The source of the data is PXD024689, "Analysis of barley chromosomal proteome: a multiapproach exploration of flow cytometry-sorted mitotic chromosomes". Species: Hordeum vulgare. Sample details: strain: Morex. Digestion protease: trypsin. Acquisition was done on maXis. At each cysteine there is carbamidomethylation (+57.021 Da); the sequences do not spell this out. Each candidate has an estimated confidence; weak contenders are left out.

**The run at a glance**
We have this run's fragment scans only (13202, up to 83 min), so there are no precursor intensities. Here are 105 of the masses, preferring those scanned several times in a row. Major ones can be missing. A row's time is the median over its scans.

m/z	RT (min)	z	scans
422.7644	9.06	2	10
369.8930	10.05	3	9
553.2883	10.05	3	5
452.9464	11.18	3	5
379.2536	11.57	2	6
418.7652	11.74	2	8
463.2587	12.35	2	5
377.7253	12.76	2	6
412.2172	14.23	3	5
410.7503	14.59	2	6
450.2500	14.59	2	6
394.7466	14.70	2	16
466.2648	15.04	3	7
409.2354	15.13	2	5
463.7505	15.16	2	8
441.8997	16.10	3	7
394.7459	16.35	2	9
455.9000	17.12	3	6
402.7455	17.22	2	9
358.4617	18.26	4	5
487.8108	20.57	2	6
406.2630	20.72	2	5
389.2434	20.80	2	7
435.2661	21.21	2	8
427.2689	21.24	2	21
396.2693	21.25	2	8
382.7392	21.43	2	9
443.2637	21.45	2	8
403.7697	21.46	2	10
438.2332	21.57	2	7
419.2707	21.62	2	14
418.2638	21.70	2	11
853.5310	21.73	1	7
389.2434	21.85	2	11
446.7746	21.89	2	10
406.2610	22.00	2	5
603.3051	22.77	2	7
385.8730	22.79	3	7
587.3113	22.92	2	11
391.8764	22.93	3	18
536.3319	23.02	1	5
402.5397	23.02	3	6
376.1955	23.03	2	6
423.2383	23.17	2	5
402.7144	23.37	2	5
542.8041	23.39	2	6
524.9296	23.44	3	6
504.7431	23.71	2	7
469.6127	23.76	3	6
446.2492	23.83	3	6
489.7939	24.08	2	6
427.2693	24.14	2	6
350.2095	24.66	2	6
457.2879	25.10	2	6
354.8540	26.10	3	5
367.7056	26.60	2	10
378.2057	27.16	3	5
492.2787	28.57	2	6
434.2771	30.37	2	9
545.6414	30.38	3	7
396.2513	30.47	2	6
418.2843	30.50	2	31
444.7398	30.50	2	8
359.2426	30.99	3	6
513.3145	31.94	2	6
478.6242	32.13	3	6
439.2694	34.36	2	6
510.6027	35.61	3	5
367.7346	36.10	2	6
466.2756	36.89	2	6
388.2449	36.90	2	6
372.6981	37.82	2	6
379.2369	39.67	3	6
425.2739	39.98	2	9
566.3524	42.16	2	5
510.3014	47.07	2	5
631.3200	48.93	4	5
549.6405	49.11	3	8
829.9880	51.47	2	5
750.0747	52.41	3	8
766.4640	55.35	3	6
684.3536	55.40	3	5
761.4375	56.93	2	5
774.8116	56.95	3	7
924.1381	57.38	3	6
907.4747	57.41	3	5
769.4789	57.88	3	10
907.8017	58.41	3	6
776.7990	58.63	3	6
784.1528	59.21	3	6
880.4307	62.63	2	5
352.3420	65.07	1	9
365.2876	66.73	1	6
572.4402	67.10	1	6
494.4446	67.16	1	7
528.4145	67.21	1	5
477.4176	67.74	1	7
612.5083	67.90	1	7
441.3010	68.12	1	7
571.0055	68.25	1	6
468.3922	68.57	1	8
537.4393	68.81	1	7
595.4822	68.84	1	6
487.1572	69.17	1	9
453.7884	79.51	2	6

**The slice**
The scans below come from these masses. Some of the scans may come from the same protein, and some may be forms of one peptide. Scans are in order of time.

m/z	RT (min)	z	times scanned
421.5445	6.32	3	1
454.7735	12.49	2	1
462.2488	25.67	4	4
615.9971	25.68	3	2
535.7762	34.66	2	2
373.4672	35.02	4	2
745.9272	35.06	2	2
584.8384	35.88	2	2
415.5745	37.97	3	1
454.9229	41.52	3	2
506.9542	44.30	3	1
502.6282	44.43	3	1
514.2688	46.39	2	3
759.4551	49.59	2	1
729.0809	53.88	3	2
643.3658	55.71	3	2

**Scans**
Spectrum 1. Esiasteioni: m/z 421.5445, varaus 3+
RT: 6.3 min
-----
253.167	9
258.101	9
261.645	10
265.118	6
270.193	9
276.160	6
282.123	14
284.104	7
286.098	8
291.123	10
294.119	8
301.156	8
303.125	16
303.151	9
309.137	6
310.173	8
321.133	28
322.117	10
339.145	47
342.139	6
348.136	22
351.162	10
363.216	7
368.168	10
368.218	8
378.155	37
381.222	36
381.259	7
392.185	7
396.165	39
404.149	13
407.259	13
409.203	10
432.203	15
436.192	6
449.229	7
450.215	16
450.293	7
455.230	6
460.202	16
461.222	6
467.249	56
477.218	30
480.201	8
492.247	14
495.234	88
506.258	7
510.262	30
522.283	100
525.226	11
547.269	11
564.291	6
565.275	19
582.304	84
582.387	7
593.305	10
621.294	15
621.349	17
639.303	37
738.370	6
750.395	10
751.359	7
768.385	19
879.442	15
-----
Candidates: {"GHSNVWNSHPK": "moderate, 75%"}
Fragment matches: b3 at 282.123, internal-HSN-H2O at 321.133, internal-HSN at 339.145, y3-H2O at 363.216, a4 at 368.168, b4-H2O at 378.155, b4 at 396.165, b5 at 495.234, internal-WNSH at 525.226, y5-H2O at 564.291, y5-NH3 at 565.275, y5 at 582.304, y6-NH3 at 751.359, y6 at 768.385
Probably co-isolated: LRHDVEEYAK (3+), giving b2 at 270.193, y4 at 510.262, b4 at 522.283, b5 at 621.349, y5 at 639.303, y6 at 738.370, b6 at 750.395, b7 at 879.442

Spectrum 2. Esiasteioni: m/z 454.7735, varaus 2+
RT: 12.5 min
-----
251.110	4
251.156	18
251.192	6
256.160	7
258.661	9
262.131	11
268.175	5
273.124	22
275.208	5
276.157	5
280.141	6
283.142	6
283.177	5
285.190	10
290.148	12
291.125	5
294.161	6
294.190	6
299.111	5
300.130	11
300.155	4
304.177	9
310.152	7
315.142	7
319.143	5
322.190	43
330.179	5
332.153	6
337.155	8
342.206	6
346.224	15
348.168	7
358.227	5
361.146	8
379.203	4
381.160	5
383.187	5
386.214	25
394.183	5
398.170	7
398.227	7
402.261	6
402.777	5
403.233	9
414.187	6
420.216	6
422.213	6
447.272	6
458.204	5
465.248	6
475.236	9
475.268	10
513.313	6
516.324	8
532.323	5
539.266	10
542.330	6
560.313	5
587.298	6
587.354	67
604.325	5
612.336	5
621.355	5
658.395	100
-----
Candidates: {"LHAALIDR": "strong, 90%"}
Fragment matches: b2 at 251.156, y4^2 at 258.661, y2-NH3 at 273.124, internal-HAA at 280.141, y2 at 290.148, a3 at 294.190, b3-H2O at 304.177, b3 at 322.190, internal-LID at 342.206, y3-NH3 at 386.214, y7^2 at 398.227, y3 at 403.233, y4 at 516.324, y5 at 587.354, y6 at 658.395

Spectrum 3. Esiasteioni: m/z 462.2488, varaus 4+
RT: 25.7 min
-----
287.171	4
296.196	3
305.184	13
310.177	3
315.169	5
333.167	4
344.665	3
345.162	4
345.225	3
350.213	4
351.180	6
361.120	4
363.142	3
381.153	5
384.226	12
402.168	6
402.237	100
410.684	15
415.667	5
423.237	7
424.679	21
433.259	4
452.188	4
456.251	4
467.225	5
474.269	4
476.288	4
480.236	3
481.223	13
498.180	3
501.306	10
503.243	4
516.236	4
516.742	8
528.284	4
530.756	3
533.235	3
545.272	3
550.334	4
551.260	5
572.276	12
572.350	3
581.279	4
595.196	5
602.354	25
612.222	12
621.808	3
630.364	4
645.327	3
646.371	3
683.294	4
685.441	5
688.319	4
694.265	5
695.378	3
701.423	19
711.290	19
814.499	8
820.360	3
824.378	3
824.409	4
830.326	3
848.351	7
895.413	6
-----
Candidates: {"ALCAEHNVHLVTVPSAK": "very strong, 99%"}
Fragment matches: y3-H2O at 287.171, y3 at 305.184, b3 at 345.162, internal-HNV at 351.180, internal-CAE at 361.120, internal-EHN-H2O at 363.142, internal-EHN at 381.153, y4-H2O at 384.226, y4 at 402.237, internal-AEHN at 452.188, y9^2 at 476.288, internal-CAEH at 498.180, y5 at 501.306, b9^2 at 516.742, y6 at 602.354, y7 at 701.423, b8 at 895.413

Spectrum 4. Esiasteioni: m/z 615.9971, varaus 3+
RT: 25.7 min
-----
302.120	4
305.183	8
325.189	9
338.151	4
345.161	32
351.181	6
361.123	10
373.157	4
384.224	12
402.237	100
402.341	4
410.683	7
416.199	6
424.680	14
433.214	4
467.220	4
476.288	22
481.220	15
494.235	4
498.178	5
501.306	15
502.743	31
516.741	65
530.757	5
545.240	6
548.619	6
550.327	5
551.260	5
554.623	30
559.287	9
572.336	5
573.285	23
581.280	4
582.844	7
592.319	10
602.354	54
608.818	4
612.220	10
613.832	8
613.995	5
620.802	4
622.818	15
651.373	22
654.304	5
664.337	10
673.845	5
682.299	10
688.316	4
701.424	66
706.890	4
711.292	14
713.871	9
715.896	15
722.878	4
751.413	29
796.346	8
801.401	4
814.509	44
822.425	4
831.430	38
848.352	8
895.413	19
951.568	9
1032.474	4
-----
The same neutral mass as scan 3, in a different charge state and at about the same time. Recurring here: scan 3's b8, b9^2, y3, y4, y5, y6, y7 and y9^2.
Candidates: {"ALCAEHNVHLVTVPSAK": "very strong, 99%"}
Fragment matches: y3 at 305.183, internal-AEH at 338.151, b3 at 345.161, internal-HNV at 351.181, internal-CAE at 361.123, y4-H2O at 384.224, y4 at 402.237, b4 at 416.199, y9^2 at 476.288, internal-CAEH at 498.178, y5 at 501.306, b9^2 at 516.741, b5 at 545.240, y15^3 at 554.623, b10^2 at 573.285, y11^2 at 582.844, y16^3 at 592.319, y6 at 602.354, b11^2 at 622.818, y12^2 at 651.373, a6 at 654.304, b12-H2O^2 at 664.337, b6 at 682.299, y7 at 701.424, y13-H2O^2 at 706.890, b13-H2O^2 at 713.871, y13^2 at 715.896, b13^2 at 722.878, y14^2 at 751.413, b7 at 796.346, y8 at 814.509, y15-H2O^2 at 822.425, y15^2 at 831.430, b8 at 895.413, y9 at 951.568, b9 at 1032.474

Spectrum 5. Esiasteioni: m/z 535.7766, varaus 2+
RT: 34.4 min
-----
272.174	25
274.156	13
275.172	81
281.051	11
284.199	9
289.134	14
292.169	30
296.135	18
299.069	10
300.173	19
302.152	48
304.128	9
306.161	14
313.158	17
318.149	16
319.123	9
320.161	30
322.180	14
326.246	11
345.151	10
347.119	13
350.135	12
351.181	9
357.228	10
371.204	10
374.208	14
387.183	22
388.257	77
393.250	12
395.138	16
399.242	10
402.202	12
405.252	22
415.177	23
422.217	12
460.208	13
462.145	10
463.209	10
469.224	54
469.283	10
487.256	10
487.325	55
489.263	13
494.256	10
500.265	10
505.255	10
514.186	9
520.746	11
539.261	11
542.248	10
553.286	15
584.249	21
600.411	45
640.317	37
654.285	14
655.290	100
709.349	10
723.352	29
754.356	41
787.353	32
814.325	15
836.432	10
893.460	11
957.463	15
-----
Candidates: {"LGLM[Oxidation]SCFVK": "strong, 90%"}
Fragment matches: b3 at 284.199, y3 at 393.250, b5-H2O at 500.265, y4 at 553.286, y5 at 640.317, y6-CH4SO at 723.352, y6 at 787.353, y8-CH4SO at 893.460, y8 at 957.463

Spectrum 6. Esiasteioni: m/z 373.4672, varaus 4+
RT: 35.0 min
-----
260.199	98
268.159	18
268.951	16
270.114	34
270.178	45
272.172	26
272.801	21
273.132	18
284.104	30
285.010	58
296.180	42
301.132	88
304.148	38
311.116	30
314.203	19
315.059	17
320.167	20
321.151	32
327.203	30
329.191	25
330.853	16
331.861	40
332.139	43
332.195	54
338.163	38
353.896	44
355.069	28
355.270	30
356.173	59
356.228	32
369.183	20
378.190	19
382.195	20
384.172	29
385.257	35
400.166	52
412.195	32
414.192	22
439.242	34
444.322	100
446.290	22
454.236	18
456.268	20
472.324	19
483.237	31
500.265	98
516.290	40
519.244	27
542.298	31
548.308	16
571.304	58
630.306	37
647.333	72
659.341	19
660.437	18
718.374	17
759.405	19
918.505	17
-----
Candidates: {"KYHAFLASEAIIK": "strong, 90%"}
Fragment matches: y2 at 260.199, internal-AFL at 332.195, y3-H2O at 355.270, internal-HAF at 356.173, b3-NH3 at 412.195, y4 at 444.322, b4-NH3 at 483.237, b4 at 500.265, b5-NH3 at 630.306, b5 at 647.333

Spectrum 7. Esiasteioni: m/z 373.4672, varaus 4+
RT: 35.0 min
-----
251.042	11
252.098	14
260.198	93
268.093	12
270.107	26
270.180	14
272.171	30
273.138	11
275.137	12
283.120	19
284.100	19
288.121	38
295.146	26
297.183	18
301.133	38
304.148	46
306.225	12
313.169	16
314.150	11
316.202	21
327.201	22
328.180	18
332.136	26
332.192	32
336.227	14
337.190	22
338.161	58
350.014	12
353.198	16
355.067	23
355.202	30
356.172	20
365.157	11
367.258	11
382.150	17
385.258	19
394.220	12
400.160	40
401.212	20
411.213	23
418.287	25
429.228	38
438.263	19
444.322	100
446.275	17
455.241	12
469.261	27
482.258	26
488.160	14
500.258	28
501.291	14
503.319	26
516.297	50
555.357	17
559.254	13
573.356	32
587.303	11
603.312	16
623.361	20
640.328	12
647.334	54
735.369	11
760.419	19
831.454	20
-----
Same precursor as scan 6 and at about the same time. Recurring here: that scan's b4, b5, y2 and y4.
Candidates: {"KYHAFLASEAIIK": "very strong, 99%"}
Fragment matches: y2 at 260.198, b2-NH3 at 275.137, internal-ASE at 288.121, internal-HAF at 356.172, b11^3 at 411.213, b3 at 429.228, y4 at 444.322, internal-HAFL at 469.261, b4-H2O at 482.258, b4 at 500.258, y5-H2O at 555.357, y5 at 573.356, b5 at 647.334, b6 at 760.419, b7 at 831.454

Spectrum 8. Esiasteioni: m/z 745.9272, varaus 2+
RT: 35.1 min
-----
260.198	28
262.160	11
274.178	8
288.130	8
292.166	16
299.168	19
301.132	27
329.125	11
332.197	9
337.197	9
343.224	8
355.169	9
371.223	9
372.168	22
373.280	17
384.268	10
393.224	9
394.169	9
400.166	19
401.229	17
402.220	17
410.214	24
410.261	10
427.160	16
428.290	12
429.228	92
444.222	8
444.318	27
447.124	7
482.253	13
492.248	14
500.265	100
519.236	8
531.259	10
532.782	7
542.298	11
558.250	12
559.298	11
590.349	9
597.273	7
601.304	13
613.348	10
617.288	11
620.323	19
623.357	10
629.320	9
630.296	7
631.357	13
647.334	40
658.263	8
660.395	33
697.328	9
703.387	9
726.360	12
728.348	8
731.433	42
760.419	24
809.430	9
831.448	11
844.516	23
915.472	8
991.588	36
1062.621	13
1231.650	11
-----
The same neutral mass as scan 6, in a different charge state and at about the same time. Shared peaks include that scan's b4, b5, y2 and y4.
Candidates: {"KYHAFLASEAIIK": "very strong, 99%"}
Fragment matches: y2 at 260.198, b2 at 292.166, internal-YH at 301.132, internal-AFL at 332.197, internal-YHA at 372.168, y3 at 373.280, a3 at 401.229, b3 at 429.228, y4 at 444.318, b4-H2O at 482.253, b4 at 500.265, internal-YHAF at 519.236, b5-H2O at 629.320, b5-NH3 at 630.296, b5 at 647.334, y6 at 660.395, y7 at 731.433, b6 at 760.419, b7 at 831.448, y8 at 844.516, y9 at 991.588, y10 at 1062.621, b11 at 1231.650

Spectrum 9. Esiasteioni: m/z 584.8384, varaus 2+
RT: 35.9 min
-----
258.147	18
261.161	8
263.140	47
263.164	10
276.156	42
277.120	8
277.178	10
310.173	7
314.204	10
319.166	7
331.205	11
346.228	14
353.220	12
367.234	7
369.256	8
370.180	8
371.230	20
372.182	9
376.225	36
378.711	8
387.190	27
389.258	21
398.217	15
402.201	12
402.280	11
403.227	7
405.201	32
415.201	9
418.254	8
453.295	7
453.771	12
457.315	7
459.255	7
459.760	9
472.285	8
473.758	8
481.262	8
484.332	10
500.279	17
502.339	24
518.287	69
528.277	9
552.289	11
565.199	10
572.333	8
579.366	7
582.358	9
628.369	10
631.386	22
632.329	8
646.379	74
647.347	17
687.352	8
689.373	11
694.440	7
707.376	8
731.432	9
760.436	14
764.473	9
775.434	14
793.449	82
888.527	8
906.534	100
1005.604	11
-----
Candidates: {"YVIFKIEEK": "very strong, 99%"}
Fragment matches: y2-H2O at 258.147, internal-IF at 261.161, b2 at 263.140, y2 at 276.156, internal-KIE-H2O at 353.220, internal-KIE at 371.230, b3 at 376.225, y3-H2O at 387.190, internal-IFK at 389.258, y3 at 405.201, y7^2 at 453.771, y4-H2O at 500.279, internal-IFKI at 502.339, y4 at 518.287, y5-H2O at 628.369, y5 at 646.379, b6 at 764.473, y6-H2O at 775.434, y6 at 793.449, y7-H2O at 888.527, y7 at 906.534, y8 at 1005.604

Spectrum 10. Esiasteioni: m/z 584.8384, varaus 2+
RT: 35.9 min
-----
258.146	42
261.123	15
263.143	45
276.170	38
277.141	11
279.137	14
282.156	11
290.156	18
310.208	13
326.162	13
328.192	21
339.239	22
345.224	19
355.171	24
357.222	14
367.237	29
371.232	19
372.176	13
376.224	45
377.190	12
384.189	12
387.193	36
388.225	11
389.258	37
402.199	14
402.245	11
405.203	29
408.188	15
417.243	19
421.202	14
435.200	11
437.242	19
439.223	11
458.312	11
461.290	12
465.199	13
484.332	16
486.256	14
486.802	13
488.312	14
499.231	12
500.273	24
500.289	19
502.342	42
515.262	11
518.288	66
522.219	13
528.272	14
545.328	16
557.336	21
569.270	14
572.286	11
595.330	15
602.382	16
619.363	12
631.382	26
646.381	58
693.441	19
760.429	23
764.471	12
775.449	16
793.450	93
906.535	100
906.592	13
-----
Same precursor as scan 9 and at about the same time. Shared peaks include scan 9's b2, b3, b6, y3, y4, y5, y6 and y7.
Candidates: {"YVIFKIEEK": "very strong, 99%"}
Fragment matches: y2-H2O at 258.146, b2 at 263.143, internal-FK at 276.170, internal-KIE at 371.232, internal-IEE at 372.176, b3 at 376.224, y3-H2O at 387.193, y6-H2O^2 at 388.225, internal-IFK at 389.258, y3 at 405.203, y4-H2O at 500.273, internal-IFKI at 502.342, y4 at 518.288, y5 at 646.381, b6 at 764.471, y6-H2O at 775.449, y6 at 793.450, y7 at 906.535

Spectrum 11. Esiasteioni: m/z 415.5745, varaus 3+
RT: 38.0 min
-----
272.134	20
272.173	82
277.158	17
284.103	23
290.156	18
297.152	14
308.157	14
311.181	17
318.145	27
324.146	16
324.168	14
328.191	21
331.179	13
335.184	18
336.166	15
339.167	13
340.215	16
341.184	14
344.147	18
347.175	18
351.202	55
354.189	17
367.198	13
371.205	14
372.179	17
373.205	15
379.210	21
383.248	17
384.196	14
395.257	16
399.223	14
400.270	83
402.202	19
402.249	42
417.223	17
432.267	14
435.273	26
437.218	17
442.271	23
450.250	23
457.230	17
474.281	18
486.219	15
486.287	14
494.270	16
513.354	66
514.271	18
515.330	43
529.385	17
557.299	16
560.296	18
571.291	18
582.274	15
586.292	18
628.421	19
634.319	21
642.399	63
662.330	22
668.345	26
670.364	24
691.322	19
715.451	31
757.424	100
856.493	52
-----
Candidates: {"FGALVDELKPR": "very strong, 99%"}
Fragment matches: y2 at 272.173, internal-LVD at 328.191, internal-VDE at 344.147, b4-H2O at 371.205, internal-ALVD at 399.223, y3 at 400.270, internal-LVDE at 457.230, y4 at 513.354, y5 at 642.399, y6 at 757.424, y7 at 856.493

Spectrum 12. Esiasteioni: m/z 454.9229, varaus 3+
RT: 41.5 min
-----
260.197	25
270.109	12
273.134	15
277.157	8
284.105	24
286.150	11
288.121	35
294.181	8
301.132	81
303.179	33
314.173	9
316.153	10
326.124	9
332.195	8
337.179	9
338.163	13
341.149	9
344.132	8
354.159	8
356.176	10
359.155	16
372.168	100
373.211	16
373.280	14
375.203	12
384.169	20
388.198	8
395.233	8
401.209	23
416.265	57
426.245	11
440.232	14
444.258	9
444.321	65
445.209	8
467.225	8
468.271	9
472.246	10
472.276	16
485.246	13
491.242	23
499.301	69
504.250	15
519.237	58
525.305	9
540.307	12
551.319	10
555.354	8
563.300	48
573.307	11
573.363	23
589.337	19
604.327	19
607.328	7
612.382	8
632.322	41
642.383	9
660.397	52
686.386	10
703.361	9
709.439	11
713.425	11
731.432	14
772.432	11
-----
Relative to scan 6, the neutral mass is about 128.09 Da lighter. Recurring here: that scan's y2 and y4. Shifted by that mass: scan 6's b4 to 372.168 (b3 here), b5 to 519.237 (b4 here).
Candidates: {"YHAFLASEAIIK": "very strong, 99%"}
Fragment matches: y2 at 260.197, internal-ASE-H2O at 270.109, a2 at 273.134, internal-ASE at 288.121, b2 at 301.132, internal-EAI at 314.173, internal-AFL at 332.195, b3-H2O at 354.159, internal-HAF at 356.176, internal-ASEA at 359.155, b3 at 372.168, y3 at 373.280, y4 at 444.321, a4 at 491.242, b4 at 519.237, y5-H2O at 555.354, y5 at 573.363, a5 at 604.327, b5 at 632.322, y6-H2O at 642.383, y6 at 660.397, b6 at 703.361, y7-H2O at 713.425, y7 at 731.432

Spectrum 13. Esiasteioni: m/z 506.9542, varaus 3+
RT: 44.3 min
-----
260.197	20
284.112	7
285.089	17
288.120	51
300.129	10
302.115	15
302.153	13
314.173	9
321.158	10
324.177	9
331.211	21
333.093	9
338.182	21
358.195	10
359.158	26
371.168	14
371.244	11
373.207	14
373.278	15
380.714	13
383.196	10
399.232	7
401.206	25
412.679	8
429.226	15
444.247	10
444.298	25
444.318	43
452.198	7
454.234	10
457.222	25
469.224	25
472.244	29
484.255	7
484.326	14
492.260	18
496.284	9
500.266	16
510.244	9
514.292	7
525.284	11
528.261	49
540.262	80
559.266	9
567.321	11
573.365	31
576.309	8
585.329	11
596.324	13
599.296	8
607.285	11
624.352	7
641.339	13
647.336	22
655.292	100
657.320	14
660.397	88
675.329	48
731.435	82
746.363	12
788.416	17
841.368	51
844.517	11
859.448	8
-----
Relative to scan 8, the neutral mass is about 28.00 Da heavier. Recurring here: scan 8's y2, y3, y4, y6, y7 and y8. Moved by the same mass: that scan's b3 to 457.222, b4 to 528.261, b5 to 675.329, b6 to 788.416, b7 to 859.448.
Candidates: {"[Formyl]-KYHAFLASEAIIK": "moderate, 70%", "K[Formyl]YHAFLASEAIIK": "very weak, 10%"}
Fragment matches (top candidate): y2 at 260.197, internal-ASE at 288.120, b2-H2O at 302.153, internal-EAI at 314.173, internal-ASEA at 359.158, y3 at 373.278, internal-LASE at 401.206, a3 at 429.226, y4 at 444.318, b3 at 457.222, a4 at 500.266, b4-H2O at 510.244, b4 at 528.261, y5 at 573.365, a5 at 647.336, b5-H2O at 657.320, y6 at 660.397, b5 at 675.329, y7 at 731.435, b6 at 788.416, y8 at 844.517, b7 at 859.448

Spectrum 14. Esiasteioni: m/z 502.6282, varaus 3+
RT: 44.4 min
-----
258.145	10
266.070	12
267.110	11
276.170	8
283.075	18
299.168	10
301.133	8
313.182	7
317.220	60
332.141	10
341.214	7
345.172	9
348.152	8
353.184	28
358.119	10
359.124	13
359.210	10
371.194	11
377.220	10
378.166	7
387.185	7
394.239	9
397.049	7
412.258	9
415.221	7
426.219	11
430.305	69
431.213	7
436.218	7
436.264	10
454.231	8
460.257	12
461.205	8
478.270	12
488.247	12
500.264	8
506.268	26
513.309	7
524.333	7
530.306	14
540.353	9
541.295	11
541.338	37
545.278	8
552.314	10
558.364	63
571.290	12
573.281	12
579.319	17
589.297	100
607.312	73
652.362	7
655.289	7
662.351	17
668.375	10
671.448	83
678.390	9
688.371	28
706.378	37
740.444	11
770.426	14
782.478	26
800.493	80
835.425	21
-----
Candidates: {"KFTETVELQIGLK": "very strong, 99%"}
Fragment matches: b2 at 276.170, y3 at 317.220, internal-ELQ-H2O at 353.184, b3-H2O at 359.210, internal-ELQ at 371.194, b3 at 377.220, internal-FTE at 378.166, internal-LQIG at 412.258, y4 at 430.305, internal-TETV at 431.213, a4 at 478.270, b4 at 506.268, y5-NH3 at 541.338, y5 at 558.364, a5 at 579.319, b5-H2O at 589.297, b5 at 607.312, y6 at 671.448, a6 at 678.390, b6-H2O at 688.371, b6 at 706.378, y7-H2O at 782.478, y7 at 800.493, b7 at 835.425

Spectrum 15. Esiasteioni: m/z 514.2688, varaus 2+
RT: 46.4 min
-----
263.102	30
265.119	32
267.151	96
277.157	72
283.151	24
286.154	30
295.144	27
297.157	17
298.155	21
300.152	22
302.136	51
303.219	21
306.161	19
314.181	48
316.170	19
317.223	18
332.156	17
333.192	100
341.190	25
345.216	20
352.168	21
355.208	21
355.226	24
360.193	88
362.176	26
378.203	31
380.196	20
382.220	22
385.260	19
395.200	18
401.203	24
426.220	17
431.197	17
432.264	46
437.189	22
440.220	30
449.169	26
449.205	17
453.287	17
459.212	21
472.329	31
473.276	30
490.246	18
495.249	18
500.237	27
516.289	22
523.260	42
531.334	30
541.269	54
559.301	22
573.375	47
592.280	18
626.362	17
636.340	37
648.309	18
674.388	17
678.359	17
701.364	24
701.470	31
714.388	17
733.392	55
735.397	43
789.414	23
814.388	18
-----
Candidates: {"FFSDVVWK": "strong, 95%"}
Fragment matches: a2 at 267.151, b2 at 295.144, y2-NH3 at 316.170, y2 at 333.192, y3 at 432.264, y4 at 531.334, y6 at 733.392

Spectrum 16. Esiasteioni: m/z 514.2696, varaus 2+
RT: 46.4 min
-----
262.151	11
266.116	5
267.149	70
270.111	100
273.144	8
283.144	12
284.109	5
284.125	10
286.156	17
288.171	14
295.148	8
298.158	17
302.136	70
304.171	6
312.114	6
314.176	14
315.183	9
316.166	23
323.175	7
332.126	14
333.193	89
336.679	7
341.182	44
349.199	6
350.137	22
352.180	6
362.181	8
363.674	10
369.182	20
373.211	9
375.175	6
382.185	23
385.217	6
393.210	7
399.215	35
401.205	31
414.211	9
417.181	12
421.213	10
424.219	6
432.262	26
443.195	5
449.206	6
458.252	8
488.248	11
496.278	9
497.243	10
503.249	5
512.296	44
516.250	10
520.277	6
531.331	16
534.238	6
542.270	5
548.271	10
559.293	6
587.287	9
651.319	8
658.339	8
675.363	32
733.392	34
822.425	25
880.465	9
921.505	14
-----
The same precursor as scan 15 and at about the same time. Shared peaks include scan 15's b2, y2, y3, y4 and y6.
Candidates: {"FFSDVVWK": "very strong, 99%"}
Fragment matches: a2 at 267.149, internal-SDV-H2O at 284.125, b2 at 295.148, internal-SDV at 302.136, y2-H2O at 315.183, y2-NH3 at 316.166, internal-FSD-H2O at 332.126, y2 at 333.193, internal-FSD at 350.137, internal-SDVV at 401.205, y3 at 432.262, internal-FSDV at 449.206, y4 at 531.331, y6 at 733.392, y7 at 880.465

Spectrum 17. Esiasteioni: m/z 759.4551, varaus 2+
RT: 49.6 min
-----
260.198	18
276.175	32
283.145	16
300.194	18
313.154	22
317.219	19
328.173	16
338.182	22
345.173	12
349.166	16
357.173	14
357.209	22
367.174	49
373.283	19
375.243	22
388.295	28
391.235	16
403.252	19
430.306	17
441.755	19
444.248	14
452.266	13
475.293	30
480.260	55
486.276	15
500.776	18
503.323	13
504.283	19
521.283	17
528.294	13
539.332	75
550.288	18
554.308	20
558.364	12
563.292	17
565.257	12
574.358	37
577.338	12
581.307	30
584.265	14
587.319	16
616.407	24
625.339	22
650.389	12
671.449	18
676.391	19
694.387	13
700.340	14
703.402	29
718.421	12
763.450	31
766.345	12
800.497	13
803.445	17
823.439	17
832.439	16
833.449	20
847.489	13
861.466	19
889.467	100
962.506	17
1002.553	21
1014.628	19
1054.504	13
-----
Candidates: {"KFVETIELQIGLK": "very strong, 99%"}
Fragment matches: y2 at 260.198, b2 at 276.175, y3-NH3 at 300.194, y3 at 317.219, b3 at 375.243, y4 at 430.306, b4-H2O at 486.276, b4 at 504.283, y5 at 558.364, b5-H2O at 587.319, y6 at 671.449, b6 at 718.421, y7 at 800.497, y9 at 1014.628

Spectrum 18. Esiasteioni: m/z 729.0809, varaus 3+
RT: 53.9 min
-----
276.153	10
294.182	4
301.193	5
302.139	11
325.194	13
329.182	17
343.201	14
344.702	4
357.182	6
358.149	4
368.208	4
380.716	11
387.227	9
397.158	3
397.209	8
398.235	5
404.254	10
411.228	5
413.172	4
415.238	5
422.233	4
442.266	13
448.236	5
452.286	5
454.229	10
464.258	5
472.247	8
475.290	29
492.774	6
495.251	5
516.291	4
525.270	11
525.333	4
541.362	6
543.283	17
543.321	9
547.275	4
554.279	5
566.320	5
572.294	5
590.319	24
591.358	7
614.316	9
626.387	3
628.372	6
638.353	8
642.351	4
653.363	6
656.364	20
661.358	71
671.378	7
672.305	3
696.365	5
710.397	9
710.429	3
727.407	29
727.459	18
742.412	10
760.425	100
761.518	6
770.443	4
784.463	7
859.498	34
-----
Candidates: {"LQTEALKEAITQVVADAKEK": "very strong, 99%"}
Fragment matches: y2 at 276.153, internal-TEA at 302.139, b3-H2O at 325.194, internal-KEA at 329.182, b3 at 343.201, internal-VADA at 357.182, y7^2 at 380.716, y3-NH3 at 387.227, y3 at 404.254, b4-H2O at 454.229, b4 at 472.247, y4 at 475.290, b9^2 at 492.774, b5-H2O at 525.270, b5 at 543.283, y5 at 590.319, a6 at 628.372, b6-H2O at 638.353, b6 at 656.364, y6 at 661.358, y7-H2O at 742.412, y7 at 760.425, b7 at 784.463, y8 at 859.498

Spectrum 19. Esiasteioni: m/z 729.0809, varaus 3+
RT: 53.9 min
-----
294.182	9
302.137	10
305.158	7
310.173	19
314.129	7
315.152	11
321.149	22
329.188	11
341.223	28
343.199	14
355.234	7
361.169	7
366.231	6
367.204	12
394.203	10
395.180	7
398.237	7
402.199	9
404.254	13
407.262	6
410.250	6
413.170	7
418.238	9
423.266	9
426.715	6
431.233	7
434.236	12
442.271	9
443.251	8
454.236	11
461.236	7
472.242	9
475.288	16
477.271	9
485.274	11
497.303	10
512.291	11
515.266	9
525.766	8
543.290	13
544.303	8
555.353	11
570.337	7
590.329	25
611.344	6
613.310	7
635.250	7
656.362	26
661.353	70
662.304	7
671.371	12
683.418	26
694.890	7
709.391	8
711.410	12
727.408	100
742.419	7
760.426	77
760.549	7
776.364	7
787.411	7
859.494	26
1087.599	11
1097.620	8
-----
The same precursor as scan 18 and at about the same time. The peaks in common include scan 18's b3, b4, b6, y3, y4, y6, y7 and y8.
Candidates: {"LQTEALKEAITQVVADAKEK": "strong, 90%"}
Fragment matches: internal-TEA at 302.137, b3 at 343.199, y3 at 404.254, internal-EALK at 442.271, b4-H2O at 454.236, b4 at 472.242, y4 at 475.288, y9-H2O^2 at 485.274, b6 at 656.362, y6 at 661.353, y7-H2O at 742.419, y7 at 760.426, y8 at 859.494, b10 at 1097.620

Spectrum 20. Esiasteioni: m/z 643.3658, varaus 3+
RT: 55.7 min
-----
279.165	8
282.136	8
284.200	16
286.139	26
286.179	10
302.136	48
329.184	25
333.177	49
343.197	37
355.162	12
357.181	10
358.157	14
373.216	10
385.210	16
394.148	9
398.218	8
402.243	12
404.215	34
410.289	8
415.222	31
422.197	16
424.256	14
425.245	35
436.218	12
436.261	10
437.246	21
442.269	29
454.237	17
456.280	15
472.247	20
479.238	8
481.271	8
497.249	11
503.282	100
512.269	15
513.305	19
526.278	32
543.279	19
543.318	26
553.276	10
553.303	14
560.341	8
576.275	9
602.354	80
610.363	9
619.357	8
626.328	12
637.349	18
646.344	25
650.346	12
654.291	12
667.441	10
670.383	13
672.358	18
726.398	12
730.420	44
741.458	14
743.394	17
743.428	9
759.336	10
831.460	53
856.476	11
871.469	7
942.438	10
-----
Relative to scan 18, the neutral mass is about 257.15 Da lighter. Recurring here: scan 18's b3, b4 and b5. Moved by the same mass: scan 18's y5 to 333.177 (y3 here), y6 to 404.215 (y4 here), y7 to 503.282 (y5 here), y8 to 602.354 (y6 here).
Candidates: {"LQTEALKEAITQVVADAK": "very strong, 99%"}
Fragment matches: internal-VAD at 286.139, internal-AIT at 286.179, internal-TEA at 302.136, internal-KEA at 329.184, y3 at 333.177, b3 at 343.197, internal-VADA at 357.181, internal-VVAD at 385.210, y4 at 404.215, internal-TEAL at 415.222, internal-EALK at 442.269, b4-H2O at 454.237, b4 at 472.247, y5 at 503.282, b5 at 543.279, y6 at 602.354, prec-H2O^3 at 637.349, y7 at 730.420, y8 at 831.460

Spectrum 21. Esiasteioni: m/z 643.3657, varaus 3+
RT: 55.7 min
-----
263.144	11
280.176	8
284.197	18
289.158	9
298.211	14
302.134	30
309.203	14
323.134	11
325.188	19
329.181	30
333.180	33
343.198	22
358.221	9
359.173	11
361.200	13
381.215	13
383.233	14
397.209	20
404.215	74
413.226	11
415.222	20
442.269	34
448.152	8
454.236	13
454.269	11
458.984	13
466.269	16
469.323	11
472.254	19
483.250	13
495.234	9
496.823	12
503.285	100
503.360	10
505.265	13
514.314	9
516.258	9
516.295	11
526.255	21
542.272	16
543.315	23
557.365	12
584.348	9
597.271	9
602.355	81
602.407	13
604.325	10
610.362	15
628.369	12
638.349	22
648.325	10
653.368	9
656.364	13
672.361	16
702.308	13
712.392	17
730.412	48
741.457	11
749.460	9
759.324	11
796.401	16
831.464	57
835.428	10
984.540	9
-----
The same precursor as scan 20 and at about the same time. Recurring here: that scan's b3, y3, y4, y5, y6, y7 and y8.
Candidates: {"LQTEALKEAITQVVADAK": "very strong, 99%"}
Fragment matches: internal-TEA at 302.134, b3-H2O at 325.188, internal-KEA at 329.181, y3 at 333.180, b3 at 343.198, y4 at 404.215, internal-TEAL at 415.222, internal-EALK at 442.269, b4-H2O at 454.236, y5 at 503.285, b5-NH3 at 526.255, y6-H2O at 584.348, y6 at 602.355, a6 at 628.369, b6-H2O at 638.349, b6 at 656.364, y7-H2O at 712.392, y7 at 730.412, y8 at 831.464, b9 at 984.540

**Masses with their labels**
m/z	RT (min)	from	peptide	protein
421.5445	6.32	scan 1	GHSNVWNSHPK (uncertain)	Predicted protein (F2CVW9), if the peptide is right
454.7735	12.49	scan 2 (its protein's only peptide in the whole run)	LHAALIDR	Tryptophan--tRNA ligase, cytoplasmic (A0A8I6XPK4) (rests on one peptide)
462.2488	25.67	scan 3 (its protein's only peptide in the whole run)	ALCAEHNVHLVTVPSAK	RPS12 (rests on one peptide)
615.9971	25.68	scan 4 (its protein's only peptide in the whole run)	ALCAEHNVHLVTVPSAK	RPS12 (rests on one peptide)
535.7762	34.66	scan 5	LGLM[Oxidation]SCFVK	dihydrolipoyllysine-residue succinyltransferase (A0A8I6XBF6)
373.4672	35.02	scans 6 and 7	KYHAFLASEAIIK	Ribosomal protein (F2E3U8)
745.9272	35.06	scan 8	KYHAFLASEAIIK	Ribosomal protein (F2E3U8)
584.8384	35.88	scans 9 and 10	YVIFKIEEK	Predicted protein (F2E6H5)
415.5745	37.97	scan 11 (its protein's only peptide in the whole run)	FGALVDELKPR	Coatomer subunit gamma (F2E6F3) (rests on one peptide)
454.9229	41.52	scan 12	YHAFLASEAIIK	Ribosomal protein (F2E3U8)
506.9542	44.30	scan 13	[Formyl]-KYHAFLASEAIIK (site uncertain)	Ribosomal protein (F2E3U8)
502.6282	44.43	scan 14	KFTETVELQIGLK	Ribosomal protein (F2E3U8)
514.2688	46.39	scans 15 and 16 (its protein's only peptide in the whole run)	FFSDVVWK	ArsA/GET3 Anion-transporting ATPase-like domain-containing protein (A0A8I6WVE1) (rests on one peptide)
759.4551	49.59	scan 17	KFVETIELQIGLK	a variant or close relative of Ribosomal protein (F2E3U8)
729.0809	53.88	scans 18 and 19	LQTEALKEAITQVVADAKEK	Ribosomal protein (F2E3U8)
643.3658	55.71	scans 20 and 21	LQTEALKEAITQVVADAK	Ribosomal protein (F2E3U8)

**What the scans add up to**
- Scans 6, 7, 8, 12, 13, 14, 17, 18, 19, 20 and 21: 6 peptides of Ribosomal protein (LOC123446858, F2E3U8) or of its close relatives.